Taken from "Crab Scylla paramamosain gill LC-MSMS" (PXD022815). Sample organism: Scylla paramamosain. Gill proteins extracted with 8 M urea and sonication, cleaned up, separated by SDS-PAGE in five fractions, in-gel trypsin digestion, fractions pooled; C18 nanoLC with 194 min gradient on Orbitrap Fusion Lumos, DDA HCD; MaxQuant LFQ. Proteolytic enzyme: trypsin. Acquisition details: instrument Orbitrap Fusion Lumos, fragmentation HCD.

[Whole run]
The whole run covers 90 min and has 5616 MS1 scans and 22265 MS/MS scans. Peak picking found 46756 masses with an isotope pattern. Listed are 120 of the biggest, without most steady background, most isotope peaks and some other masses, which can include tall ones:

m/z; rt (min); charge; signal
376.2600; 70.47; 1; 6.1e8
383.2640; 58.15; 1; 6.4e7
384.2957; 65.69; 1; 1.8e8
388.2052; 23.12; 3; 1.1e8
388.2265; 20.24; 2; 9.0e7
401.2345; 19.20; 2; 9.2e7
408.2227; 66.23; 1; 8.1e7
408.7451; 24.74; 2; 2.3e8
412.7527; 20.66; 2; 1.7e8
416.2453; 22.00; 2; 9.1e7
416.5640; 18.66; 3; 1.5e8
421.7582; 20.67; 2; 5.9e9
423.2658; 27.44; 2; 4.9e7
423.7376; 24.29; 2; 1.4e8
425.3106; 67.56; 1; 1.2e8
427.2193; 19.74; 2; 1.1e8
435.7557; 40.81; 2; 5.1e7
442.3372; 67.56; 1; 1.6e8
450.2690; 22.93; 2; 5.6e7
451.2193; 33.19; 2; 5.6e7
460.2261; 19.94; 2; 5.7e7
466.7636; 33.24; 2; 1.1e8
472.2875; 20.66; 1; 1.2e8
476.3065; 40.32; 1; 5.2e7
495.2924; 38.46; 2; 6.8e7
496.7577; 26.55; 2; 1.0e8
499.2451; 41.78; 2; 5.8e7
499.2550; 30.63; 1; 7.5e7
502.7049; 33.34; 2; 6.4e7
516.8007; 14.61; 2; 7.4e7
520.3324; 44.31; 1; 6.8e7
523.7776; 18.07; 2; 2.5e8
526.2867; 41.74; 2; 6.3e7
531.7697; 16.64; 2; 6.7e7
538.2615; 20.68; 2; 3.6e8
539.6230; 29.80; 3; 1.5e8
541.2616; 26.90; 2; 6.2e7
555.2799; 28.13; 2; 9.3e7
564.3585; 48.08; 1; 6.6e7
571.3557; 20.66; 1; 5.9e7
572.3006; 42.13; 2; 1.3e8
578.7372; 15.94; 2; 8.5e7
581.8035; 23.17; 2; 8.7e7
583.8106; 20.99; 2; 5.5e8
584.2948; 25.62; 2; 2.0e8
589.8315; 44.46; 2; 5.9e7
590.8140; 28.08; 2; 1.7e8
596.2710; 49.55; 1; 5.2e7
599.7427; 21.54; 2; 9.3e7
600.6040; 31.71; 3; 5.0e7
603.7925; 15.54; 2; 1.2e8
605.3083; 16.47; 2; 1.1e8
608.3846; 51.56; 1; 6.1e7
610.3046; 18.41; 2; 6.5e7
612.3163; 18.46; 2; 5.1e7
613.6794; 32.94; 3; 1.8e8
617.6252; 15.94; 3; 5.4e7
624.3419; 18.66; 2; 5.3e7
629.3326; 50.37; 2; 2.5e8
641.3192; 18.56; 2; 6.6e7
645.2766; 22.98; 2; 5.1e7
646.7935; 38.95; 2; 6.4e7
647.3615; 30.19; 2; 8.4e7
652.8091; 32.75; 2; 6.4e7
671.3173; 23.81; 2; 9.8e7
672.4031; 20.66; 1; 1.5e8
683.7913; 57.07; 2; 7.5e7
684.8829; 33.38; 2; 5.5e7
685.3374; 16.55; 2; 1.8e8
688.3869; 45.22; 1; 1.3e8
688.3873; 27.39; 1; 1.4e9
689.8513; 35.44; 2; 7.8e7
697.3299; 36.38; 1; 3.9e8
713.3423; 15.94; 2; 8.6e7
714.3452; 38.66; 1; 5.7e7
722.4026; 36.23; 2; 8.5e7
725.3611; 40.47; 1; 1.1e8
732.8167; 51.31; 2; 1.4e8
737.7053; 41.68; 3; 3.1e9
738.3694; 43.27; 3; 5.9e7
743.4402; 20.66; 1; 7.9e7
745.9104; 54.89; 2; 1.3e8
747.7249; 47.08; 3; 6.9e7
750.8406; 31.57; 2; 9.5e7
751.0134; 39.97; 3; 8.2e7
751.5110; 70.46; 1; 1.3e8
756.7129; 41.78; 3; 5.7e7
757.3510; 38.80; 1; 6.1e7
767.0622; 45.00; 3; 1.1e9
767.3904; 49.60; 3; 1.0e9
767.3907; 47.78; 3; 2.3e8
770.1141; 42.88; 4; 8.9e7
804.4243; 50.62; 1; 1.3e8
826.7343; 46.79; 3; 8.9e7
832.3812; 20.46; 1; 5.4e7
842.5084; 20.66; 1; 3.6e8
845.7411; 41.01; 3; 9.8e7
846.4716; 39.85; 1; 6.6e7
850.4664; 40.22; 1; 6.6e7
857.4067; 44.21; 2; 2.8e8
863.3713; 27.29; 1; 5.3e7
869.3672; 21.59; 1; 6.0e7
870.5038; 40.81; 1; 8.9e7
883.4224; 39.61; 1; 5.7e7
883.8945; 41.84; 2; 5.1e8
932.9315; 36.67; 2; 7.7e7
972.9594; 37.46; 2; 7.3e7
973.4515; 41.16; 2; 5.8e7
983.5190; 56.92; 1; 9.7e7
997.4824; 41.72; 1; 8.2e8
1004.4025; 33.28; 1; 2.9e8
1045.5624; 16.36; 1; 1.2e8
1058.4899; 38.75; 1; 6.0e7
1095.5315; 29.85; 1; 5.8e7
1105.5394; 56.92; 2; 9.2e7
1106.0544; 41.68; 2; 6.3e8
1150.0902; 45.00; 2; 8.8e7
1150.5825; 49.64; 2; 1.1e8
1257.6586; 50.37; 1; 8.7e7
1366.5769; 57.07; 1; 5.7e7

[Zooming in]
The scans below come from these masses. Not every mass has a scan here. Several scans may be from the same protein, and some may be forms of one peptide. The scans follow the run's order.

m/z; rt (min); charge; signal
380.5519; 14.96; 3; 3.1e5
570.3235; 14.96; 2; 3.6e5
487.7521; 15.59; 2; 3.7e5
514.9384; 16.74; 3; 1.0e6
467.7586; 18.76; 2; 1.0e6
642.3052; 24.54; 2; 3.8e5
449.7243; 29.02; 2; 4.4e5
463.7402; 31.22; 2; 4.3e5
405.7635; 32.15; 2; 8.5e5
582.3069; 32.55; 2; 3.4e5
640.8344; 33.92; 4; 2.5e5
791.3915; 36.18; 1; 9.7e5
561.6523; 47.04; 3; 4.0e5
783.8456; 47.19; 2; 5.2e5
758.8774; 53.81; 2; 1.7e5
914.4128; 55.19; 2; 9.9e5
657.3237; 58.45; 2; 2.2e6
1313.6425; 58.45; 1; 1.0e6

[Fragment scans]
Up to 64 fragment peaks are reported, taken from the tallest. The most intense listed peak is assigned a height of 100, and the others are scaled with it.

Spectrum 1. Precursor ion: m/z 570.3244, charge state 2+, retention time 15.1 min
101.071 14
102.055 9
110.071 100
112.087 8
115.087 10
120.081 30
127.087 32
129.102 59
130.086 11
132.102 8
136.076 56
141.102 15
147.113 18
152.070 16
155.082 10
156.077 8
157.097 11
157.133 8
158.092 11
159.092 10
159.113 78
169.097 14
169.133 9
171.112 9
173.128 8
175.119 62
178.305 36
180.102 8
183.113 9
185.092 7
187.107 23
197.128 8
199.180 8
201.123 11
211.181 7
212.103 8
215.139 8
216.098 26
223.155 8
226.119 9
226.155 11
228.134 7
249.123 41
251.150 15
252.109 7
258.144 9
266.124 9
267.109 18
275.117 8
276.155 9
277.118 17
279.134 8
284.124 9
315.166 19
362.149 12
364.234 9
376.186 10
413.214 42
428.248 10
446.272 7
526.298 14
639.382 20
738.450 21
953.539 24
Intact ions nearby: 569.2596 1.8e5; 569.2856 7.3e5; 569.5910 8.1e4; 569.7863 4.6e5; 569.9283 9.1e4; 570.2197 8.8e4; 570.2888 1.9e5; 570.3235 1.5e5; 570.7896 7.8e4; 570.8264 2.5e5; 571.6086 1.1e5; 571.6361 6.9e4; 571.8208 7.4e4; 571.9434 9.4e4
Top hit: SVSQVIIHEK
ID confidence: 99%
Ion assignments:
147.113	y1
276.155	y2
413.214	y3
526.298	y4
639.382	y5
738.450	y6
953.539	y8
187.107	b2
129.102	y1-H2O
130.086	y1-NH3
258.144	y2-H2O
169.097	b2-H2O
159.113	a2
315.166	internal VSQ
364.234	internal IIH
428.248	internal SQVI
101.071	imm Q
102.055	imm E
110.071	imm H

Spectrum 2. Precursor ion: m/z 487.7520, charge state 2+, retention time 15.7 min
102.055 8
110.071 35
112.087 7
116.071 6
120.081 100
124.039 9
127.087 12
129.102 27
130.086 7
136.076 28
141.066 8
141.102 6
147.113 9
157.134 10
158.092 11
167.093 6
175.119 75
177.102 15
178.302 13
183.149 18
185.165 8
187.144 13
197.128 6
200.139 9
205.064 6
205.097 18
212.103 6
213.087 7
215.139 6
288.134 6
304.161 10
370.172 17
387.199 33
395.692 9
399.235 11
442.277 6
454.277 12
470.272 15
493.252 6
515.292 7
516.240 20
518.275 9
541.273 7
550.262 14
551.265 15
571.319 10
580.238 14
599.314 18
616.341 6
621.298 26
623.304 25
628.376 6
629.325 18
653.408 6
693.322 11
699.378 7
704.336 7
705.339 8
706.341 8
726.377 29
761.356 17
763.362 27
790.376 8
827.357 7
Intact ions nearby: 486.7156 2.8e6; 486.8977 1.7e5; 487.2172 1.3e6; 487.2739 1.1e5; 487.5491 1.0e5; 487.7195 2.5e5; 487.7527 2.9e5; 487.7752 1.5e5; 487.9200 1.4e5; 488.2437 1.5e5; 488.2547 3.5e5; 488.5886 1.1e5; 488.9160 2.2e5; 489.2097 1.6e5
Top hit: IAPIM[Oxidation]EER
ID confidence: 99%
Ion assignments:
175.119	y1
304.161	y2
580.238	y4
693.322	y5
790.376	y6
395.692	y6 2+
158.092	y1-NH3
516.240	y4-CH4SO
629.325	y5-CH4SO
726.377	y6-CH4SO
157.134	a2
102.055	imm E
112.087	imm R-NH3

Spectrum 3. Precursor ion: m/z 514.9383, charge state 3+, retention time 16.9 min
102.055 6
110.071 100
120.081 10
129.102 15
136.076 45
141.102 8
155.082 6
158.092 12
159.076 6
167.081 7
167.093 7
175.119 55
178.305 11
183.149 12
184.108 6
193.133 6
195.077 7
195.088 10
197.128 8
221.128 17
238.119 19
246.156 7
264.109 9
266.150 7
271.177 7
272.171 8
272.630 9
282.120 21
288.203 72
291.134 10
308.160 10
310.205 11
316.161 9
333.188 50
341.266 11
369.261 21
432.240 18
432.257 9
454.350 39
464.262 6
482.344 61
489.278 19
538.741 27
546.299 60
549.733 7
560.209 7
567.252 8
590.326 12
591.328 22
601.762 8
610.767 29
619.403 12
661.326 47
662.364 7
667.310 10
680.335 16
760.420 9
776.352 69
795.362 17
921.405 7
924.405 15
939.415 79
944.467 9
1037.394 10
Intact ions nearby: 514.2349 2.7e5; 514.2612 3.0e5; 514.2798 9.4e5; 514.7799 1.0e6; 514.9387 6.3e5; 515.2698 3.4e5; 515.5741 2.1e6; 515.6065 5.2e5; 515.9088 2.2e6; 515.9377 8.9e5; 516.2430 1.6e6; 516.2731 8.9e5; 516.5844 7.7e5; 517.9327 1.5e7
Top hit: RVIIHEDYNDLR
ID confidence: 99%
Ion assignments:
175.119	y1
288.203	y2
680.335	y5
795.362	y6
924.405	y7
369.261	b3
482.344	b4
619.403	b5
310.205	b5 2+
432.240	b7 2+
158.092	y1-NH3
271.177	y2-NH3
120.081	b2-NH3 2+
341.266	a3
454.350	a4
102.055	imm E
110.071	imm H
136.076	imm Y

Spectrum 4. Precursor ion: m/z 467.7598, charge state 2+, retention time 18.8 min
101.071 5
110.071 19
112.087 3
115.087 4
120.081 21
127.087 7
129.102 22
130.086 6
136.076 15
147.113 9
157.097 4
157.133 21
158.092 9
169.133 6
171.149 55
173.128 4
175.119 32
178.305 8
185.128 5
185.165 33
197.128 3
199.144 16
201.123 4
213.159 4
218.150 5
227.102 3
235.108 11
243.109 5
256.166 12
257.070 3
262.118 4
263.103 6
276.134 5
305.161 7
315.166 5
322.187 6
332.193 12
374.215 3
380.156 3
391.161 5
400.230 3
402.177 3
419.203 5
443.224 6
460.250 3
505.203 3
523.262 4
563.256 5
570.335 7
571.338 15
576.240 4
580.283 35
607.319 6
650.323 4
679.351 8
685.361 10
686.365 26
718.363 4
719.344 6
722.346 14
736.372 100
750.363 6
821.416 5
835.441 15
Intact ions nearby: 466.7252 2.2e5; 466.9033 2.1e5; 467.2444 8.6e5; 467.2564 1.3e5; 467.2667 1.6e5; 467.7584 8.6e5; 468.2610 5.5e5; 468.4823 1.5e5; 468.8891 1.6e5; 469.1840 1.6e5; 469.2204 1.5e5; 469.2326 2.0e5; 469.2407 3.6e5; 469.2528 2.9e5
Top hit: VVGVGSNFR
ID confidence: 99%
Ion assignments:
175.119	y1
322.187	y2
523.262	y4
580.283	y5
679.351	y6
736.372	y7
835.441	y8
199.144	b2
256.166	b3
158.092	y1-NH3
305.161	y2-NH3
419.203	y3-NH3
563.256	y5-NH3
718.363	y7-H2O
719.344	y7-NH3
171.149	a2
129.102	internal VG-CO
157.097	internal VG
262.118	internal NF
112.087	imm R-NH3
120.081	imm F

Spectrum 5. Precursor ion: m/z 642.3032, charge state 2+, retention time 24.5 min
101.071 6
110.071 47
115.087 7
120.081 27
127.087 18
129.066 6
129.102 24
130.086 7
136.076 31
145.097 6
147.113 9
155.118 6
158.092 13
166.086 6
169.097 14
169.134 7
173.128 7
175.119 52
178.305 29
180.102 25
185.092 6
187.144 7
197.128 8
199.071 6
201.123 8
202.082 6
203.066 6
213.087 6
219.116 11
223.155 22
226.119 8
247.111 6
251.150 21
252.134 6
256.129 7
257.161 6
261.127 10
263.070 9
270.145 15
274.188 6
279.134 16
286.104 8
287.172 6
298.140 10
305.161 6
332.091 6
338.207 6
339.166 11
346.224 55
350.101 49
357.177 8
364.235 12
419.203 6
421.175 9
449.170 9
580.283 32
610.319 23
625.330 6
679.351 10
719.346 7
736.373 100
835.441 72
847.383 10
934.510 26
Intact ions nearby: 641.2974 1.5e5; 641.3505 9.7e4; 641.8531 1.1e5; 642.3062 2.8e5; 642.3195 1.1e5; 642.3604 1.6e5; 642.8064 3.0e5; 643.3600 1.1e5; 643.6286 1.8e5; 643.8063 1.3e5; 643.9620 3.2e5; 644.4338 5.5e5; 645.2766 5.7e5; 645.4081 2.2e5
Against scan 4, this peptide measures about 349.09 Da heavier. Recurring here: scan 4's y1, y5, y6, y7 and y8.
Top hit: SDM[Oxidation]VVGVGSNFR
ID confidence: 99%
Ion assignments:
175.119	y1
580.283	y5
679.351	y6
736.373	y7
835.441	y8
934.510	y9
203.066	b2
350.101	b3
449.170	b4
158.092	y1-NH3
305.161	y2-NH3
419.203	y3-NH3
719.346	y7-NH3
286.104	b3-CH4SO
332.091	b3-H2O
421.175	a4
202.082	internal SN
219.116	internal M[Oxidation]V-CO
247.111	internal M[Oxidation]V
263.070	internal DM[Oxidation]
120.081	imm F

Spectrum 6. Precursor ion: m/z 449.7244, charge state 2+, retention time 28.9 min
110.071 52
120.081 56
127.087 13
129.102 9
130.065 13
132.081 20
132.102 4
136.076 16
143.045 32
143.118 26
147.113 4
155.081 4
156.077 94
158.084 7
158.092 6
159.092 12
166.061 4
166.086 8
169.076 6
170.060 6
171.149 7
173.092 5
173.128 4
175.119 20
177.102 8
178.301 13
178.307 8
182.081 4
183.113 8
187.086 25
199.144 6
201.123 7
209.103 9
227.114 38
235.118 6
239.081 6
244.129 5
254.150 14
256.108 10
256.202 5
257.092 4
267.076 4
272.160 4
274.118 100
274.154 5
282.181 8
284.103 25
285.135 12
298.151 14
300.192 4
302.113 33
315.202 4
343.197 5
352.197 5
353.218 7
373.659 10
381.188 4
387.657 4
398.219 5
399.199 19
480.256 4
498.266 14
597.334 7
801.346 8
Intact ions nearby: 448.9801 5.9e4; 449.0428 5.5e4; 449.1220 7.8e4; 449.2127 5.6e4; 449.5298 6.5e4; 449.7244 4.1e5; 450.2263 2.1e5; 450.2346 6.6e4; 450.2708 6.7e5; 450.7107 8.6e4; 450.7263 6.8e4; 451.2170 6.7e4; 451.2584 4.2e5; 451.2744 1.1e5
Top hit: DWVVTAAH
ID confidence: 99%
Ion assignments:
156.077	y1
227.114	y2
298.151	y3
399.199	y4
498.266	y5
597.334	y6
302.113	b2
209.103	y2-H2O
381.188	y4-H2O
480.256	y5-H2O
284.103	b2-H2O
274.118	a2
155.081	internal TA-H2O
171.149	internal VV-CO
173.092	internal TA
173.128	internal VT-CO
183.113	internal VT-H2O
199.144	internal VV
201.123	internal VT
244.129	internal TAA
254.150	internal VTA-H2O
272.160	internal VTA
282.181	internal VVT-H2O
300.192	internal VVT
343.197	internal VTAA
110.071	imm H
159.092	imm W

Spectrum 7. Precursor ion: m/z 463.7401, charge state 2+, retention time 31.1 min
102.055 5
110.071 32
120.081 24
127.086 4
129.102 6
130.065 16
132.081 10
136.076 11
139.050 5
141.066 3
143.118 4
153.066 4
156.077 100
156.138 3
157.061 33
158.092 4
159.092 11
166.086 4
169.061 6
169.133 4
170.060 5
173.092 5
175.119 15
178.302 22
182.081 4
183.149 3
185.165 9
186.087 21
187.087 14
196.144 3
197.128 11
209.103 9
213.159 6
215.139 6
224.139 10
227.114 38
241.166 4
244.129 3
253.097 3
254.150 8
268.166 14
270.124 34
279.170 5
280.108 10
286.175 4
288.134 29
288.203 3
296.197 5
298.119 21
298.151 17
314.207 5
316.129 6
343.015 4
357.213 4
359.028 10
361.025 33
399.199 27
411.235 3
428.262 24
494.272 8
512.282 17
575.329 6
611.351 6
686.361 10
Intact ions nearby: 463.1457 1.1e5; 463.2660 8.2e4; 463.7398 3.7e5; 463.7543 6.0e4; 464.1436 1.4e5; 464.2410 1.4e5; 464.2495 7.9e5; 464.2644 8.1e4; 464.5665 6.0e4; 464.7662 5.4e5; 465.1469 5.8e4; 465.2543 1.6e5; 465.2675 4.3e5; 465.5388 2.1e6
Top hit: EWVLTAAH
ID confidence: 99%
Ion assignments:
156.077	y1
227.114	y2
298.151	y3
399.199	y4
512.282	y5
611.351	y6
316.129	b2
209.103	y2-H2O
494.272	y5-H2O
298.119	b2-H2O
102.055	a1
288.134	a2
244.129	internal TAA
268.166	internal LTA-H2O
286.175	internal LTA
296.197	internal VLT-H2O
314.207	internal VLT
357.213	internal LTAA
110.071	imm H
159.092	imm W

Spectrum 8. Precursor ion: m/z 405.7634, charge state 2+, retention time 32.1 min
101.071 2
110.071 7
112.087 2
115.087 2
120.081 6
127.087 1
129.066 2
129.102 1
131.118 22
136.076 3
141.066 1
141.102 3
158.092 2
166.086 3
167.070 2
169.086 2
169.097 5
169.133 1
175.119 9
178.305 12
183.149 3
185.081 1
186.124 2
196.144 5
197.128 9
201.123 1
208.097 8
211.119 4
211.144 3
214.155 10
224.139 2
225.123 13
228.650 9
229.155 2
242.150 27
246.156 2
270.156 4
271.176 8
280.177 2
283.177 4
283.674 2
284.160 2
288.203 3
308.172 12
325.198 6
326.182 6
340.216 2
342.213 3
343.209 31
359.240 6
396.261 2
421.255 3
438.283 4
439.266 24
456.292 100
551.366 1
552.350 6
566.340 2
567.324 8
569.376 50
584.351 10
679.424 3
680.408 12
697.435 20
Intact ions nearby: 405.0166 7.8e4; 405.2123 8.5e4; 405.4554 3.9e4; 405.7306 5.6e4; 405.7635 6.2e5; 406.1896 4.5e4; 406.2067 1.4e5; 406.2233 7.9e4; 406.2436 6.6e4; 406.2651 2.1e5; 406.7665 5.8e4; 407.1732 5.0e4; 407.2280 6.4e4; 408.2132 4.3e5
Top hit: LIQLPAR
ID confidence: 99%
Ion assignments:
175.119	y1
246.156	y2
343.209	y3
456.292	y4
228.650	y4 2+
584.351	y5
697.435	y6
158.092	y1-NH3
325.198	y3-H2O
326.182	y3-NH3
438.283	y4-H2O
439.266	y4-NH3
567.324	y5-NH3
680.408	y6-NH3
141.102	internal PA-CO
169.097	internal PA
183.149	internal LP-CO
211.144	internal LP
214.155	internal IQ-CO
242.150	internal IQ
101.071	imm Q
112.087	imm R-NH3

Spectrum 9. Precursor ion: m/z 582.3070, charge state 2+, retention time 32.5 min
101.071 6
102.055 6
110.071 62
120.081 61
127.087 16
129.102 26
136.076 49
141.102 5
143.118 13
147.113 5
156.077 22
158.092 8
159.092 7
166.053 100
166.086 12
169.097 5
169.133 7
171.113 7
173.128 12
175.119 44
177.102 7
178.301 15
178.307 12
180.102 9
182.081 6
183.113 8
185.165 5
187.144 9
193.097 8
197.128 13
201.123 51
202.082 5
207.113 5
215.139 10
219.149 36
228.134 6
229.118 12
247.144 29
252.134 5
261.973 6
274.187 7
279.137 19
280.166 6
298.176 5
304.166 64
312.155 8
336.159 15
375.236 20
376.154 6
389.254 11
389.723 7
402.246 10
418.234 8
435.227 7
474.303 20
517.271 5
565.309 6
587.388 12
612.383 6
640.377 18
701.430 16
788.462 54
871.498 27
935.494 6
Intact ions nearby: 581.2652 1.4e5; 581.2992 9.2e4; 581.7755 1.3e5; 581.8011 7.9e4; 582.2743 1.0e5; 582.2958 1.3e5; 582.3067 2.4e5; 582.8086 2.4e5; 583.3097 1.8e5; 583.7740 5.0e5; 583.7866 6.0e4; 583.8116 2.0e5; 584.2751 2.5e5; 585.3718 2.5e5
Top hit: DLM[Oxidation]SNLVTVR
ID confidence: 99%
Ion assignments:
175.119	y1
274.187	y2
375.236	y3
474.303	y4
587.388	y5
701.430	y6
788.462	y7
935.494	y8
229.118	b2
376.154	b3
158.092	y1-NH3
871.498	y8-CH4SO
312.155	b3-CH4SO
201.123	a2

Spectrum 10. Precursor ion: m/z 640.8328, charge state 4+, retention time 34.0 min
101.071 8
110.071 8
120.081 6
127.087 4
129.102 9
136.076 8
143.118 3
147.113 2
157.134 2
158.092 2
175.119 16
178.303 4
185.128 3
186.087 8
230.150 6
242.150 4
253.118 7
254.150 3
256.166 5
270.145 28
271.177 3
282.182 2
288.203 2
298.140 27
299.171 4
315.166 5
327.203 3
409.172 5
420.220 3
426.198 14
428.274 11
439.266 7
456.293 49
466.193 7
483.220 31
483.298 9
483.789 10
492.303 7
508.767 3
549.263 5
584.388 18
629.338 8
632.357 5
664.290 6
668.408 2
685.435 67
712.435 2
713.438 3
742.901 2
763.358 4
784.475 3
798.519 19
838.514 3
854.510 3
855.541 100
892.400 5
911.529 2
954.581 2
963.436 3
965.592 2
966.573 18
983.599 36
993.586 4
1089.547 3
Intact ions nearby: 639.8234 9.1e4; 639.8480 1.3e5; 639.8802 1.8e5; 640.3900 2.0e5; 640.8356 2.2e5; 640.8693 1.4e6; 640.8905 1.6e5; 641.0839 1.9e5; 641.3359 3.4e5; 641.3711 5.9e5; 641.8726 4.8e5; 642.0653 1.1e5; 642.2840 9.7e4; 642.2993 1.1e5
Top hit: IIHAK[Carbamyl]DHASIQINIAEVDESTGR
ID confidence: 25%
Not ruled out: [Carbamyl]-IIHAKDHASIQINIAEVDESTGR, probability 10%; anything else, probability 65%
Localization is not certain.
Ion assignments (best match):
175.119	y1
420.220	y4
549.263	y5
664.290	y6
763.358	y7
892.400	y8
963.436	y9
508.767	b9 2+
629.338	b11 2+
742.901	b13 2+
158.092	y1-NH3
101.071	imm Q
110.071	imm H

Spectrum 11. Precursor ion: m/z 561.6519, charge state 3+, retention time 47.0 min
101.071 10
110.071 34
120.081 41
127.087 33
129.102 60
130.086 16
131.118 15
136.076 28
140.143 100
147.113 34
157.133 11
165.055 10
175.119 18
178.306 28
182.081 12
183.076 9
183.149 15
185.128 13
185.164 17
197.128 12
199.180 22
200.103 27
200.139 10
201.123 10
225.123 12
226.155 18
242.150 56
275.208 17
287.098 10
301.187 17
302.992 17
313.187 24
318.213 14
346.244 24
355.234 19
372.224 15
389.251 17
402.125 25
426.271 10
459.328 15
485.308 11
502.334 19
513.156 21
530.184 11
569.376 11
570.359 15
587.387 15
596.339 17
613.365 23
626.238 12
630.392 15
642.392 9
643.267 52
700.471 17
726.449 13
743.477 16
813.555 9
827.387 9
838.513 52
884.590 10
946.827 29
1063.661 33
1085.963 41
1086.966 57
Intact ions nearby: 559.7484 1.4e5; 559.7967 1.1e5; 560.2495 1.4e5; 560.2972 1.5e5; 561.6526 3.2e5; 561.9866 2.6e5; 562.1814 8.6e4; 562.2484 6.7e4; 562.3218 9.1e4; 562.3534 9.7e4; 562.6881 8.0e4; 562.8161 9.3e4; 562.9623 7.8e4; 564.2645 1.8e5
Top hit: IQDGNDIALIQLAK[Carbamyl]K
ID confidence: 85%
Not ruled out: anything else, probability 15%
Ion assignments:
147.113	y1
318.213	y2
389.251	y3
502.334	y4
630.392	y5
743.477	y6
242.150	b2
643.267	b6
827.387	b8
129.102	y1-H2O
130.086	y1-NH3
301.187	y2-NH3
372.224	y3-NH3
485.308	y4-NH3
613.365	y5-NH3
726.449	y6-NH3
225.123	b2-NH3
626.238	b6-NH3
287.098	internal DGN
313.187	internal QLA
355.234	internal LIQ
402.125	internal DGND
426.271	internal ALIQ
101.071	imm Q

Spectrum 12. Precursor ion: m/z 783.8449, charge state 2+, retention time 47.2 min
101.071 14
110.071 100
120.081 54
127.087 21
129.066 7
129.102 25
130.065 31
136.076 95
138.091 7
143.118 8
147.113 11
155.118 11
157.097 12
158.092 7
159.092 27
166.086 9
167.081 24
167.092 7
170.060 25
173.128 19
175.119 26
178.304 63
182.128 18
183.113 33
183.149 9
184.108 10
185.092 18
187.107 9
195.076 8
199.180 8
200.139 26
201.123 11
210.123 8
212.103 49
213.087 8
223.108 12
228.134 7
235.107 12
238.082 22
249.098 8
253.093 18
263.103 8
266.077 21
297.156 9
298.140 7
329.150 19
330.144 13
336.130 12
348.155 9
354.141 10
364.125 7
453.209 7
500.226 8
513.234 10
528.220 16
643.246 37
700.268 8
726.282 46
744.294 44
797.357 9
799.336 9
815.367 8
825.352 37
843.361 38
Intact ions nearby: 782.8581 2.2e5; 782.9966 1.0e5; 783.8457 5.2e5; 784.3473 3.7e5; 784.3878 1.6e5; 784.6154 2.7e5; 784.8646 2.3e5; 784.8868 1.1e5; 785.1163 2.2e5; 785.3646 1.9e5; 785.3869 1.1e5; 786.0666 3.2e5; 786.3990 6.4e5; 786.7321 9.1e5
Top hit: DFQHDTVPNPSYF
ID confidence: 99%
Ion assignments:
166.086	y1
329.150	y2
513.234	y4
263.103	b2
528.220	b4
643.246	b5
744.294	b6
843.361	b7
726.282	b6-H2O
825.352	b7-H2O
235.107	a2
500.226	a4
815.367	a7
157.097	internal PS-CO
167.081	internal PS-H2O
173.128	internal TV-CO
183.113	internal TV-H2O
184.108	internal PN-CO
185.092	internal PS
201.123	internal TV
212.103	internal PN
253.093	internal HD
330.144	internal PSY-H2O
336.130	internal HDT-H2O
348.155	internal PSY
354.141	internal HDT
453.209	internal HDTV
101.071	imm Q
110.071	imm H
120.081	imm F
136.076	imm Y

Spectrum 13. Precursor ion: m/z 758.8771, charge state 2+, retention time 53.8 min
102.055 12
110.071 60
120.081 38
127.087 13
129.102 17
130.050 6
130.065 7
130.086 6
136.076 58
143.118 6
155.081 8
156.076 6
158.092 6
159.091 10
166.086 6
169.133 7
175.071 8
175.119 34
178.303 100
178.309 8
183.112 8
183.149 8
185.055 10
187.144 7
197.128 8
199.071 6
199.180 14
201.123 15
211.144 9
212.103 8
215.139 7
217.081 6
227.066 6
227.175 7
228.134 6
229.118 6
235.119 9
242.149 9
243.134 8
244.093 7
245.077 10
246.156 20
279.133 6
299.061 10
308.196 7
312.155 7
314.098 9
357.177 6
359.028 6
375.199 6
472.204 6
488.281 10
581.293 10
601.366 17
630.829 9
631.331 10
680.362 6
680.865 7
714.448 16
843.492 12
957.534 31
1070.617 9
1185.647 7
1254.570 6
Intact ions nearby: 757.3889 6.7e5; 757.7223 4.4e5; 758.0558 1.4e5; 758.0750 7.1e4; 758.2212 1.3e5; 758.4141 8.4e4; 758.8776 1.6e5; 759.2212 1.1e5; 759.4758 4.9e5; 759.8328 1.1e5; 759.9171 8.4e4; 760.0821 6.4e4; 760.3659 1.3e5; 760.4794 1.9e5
Top hit: DSEDLNEILLEAR
ID confidence: 99%
Ion assignments:
175.119	y1
246.156	y2
375.199	y3
488.281	y4
601.366	y5
714.448	y6
843.492	y7
957.534	y8
1070.617	y9
1185.647	y10
158.092	y1-NH3
185.055	b2-H2O
314.098	b3-H2O
1254.570	b11-NH3
175.071	a2
357.177	internal LNE
472.204	internal EDLN
102.055	imm E

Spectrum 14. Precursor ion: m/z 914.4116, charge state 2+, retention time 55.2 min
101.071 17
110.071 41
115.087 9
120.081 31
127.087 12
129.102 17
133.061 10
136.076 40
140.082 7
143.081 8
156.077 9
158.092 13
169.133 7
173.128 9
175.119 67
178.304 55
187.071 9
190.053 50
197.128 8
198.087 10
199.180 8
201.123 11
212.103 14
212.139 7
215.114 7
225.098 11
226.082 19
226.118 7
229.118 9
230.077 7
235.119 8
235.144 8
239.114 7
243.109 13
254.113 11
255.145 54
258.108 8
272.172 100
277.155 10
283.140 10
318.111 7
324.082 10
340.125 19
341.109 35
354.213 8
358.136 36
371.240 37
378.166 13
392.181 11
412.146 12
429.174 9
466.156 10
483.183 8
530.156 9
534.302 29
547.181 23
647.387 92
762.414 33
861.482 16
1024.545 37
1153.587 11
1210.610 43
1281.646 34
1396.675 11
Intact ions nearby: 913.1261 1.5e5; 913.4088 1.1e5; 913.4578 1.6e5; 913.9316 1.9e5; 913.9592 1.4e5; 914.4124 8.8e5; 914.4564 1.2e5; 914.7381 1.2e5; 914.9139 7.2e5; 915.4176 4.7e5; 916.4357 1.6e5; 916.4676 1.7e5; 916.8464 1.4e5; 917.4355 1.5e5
Top hit: [Acetyl]-M[Oxidation]QNDAGEYVDLYVPR
ID confidence: 99%
Ion assignments:
175.119	y1
272.172	y2
371.240	y3
534.302	y4
647.387	y5
762.414	y6
861.482	y7
1024.545	y8
1153.587	y9
1210.610	y10
1281.646	y11
1396.675	y12
190.053	b1
318.111	b2
547.181	b4
158.092	y1-NH3
255.145	y2-NH3
354.213	y3-NH3
254.113	b2-CH4SO
483.183	b4-CH4SO
530.156	b4-NH3
169.133	internal VP-CO
187.071	internal DA
197.128	internal VP
201.123	internal DL-CO
215.114	internal QN-CO
229.118	internal DL
230.077	internal ND
243.109	internal QN
258.108	internal AGE
277.155	internal LY
358.136	internal QND
378.166	internal YVD
392.181	internal EYV
429.174	internal QNDA
101.071	imm Q
136.076	imm Y

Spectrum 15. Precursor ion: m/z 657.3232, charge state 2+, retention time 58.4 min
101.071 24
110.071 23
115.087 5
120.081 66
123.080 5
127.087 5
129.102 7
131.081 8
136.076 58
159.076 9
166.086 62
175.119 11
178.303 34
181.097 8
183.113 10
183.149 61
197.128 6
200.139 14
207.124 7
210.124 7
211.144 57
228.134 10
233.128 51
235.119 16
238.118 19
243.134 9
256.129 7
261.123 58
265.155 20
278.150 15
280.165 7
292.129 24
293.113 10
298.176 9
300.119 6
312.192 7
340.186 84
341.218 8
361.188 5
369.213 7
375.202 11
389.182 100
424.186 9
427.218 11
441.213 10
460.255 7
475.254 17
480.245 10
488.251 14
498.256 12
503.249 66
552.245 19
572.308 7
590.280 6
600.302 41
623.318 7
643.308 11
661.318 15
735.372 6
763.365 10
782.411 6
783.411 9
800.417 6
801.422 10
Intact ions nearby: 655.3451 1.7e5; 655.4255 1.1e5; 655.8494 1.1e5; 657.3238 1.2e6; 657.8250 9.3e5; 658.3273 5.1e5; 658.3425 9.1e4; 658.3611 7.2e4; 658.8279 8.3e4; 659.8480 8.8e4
Top hit: ASPLEYPYQVF
ID confidence: 99%
Ion assignments:
166.086	y1
265.155	y2
159.076	b2
256.129	b3
369.213	b4
498.256	b5
661.318	b6
375.202	y3-H2O
238.118	b3-H2O
480.245	b5-H2O
643.308	b6-H2O
131.081	a2
228.134	a3
341.218	a4
280.165	internal SPL-H2O
298.176	internal SPL
340.186	internal PLE
389.182	internal PYQ
424.186	internal YPY
427.218	internal SPLE
488.251	internal PYQV
503.249	internal PLEY
552.245	internal YPYQ
600.302	internal PLEYP
763.365	internal PLEYPY
101.071	imm Q
120.081	imm F
136.076	imm Y

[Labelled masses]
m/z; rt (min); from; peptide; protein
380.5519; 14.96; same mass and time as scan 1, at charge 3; SVSQVIIHEK; Peptidase S1 domain-containing protein (A0AAW0TZH5)
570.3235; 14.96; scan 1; SVSQVIIHEK; Peptidase S1 domain-containing protein (A0AAW0TZH5)
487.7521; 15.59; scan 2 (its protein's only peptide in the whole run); IAPIM[Oxidation]EER; alpha-L-fucosidase (A0AAW0SUV9) (rests on one peptide)
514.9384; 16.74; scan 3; RVIIHEDYNDLR; Peptidase S1 domain-containing protein (A0AAW0TZH5)
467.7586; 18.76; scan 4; VVGVGSNFR; Peptidase S1 domain-containing protein (A0AAW0TZH5)
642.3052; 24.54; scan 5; SDM[Oxidation]VVGVGSNFR; Peptidase S1 domain-containing protein (A0AAW0TZH5)
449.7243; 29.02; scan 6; DWVVTAAH; Peptidase S1 domain-containing protein (A0AAW0TZH5)
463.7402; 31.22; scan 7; EWVLTAAH; Peptidase S1 domain-containing protein (A0AAW0TZH5)
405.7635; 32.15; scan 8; LIQLPAR; Peptidase S1 domain-containing protein (A0AAW0TZH5)
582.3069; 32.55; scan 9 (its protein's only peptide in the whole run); DLM[Oxidation]SNLVTVR; THD domain-containing protein (A0AAW0UW34) (rests on one peptide)
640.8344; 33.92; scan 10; IIHAK[Carbamyl]DHASIQINIAEVDESTGR (only a guess); 40S ribosomal protein S21 (A0AAW0TVK1), if the peptide is right
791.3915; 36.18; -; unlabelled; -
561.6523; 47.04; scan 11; IQDGNDIALIQLAK[Carbamyl]K; Peptidase S1 domain-containing protein (A0AAW0TZH5)
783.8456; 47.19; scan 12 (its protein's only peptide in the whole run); DFQHDTVPNPSYF; Integrin alpha-2 domain-containing protein (A0AAW0TEJ4) (rests on one peptide)
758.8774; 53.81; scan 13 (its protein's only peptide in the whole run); DSEDLNEILLEAR; CHK kinase-like domain-containing protein (A0AAW0U2F0) (rests on one peptide)
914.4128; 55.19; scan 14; [Acetyl]-M[Oxidation]QNDAGEYVDLYVPR; 40S ribosomal protein S21 (A0AAW0TVK1)
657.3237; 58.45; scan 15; ASPLEYPYQVF; Peptidase S1 domain-containing protein (A0AAW0TZH5)
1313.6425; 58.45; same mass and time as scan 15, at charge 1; ASPLEYPYQVF; Peptidase S1 domain-containing protein (A0AAW0TZH5)

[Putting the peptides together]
- Scans 1, 3, 4, 5, 6, 7, 8, 11 and 15: 9 peptides of Peptidase S1 domain-containing protein (O3P69_014856, A0AAW0TZH5). These scans cover residues 111-121, 142-149, 159-170, 177-186, 192-206, 415-422, 453-464 and 473-479 of its 618 residues.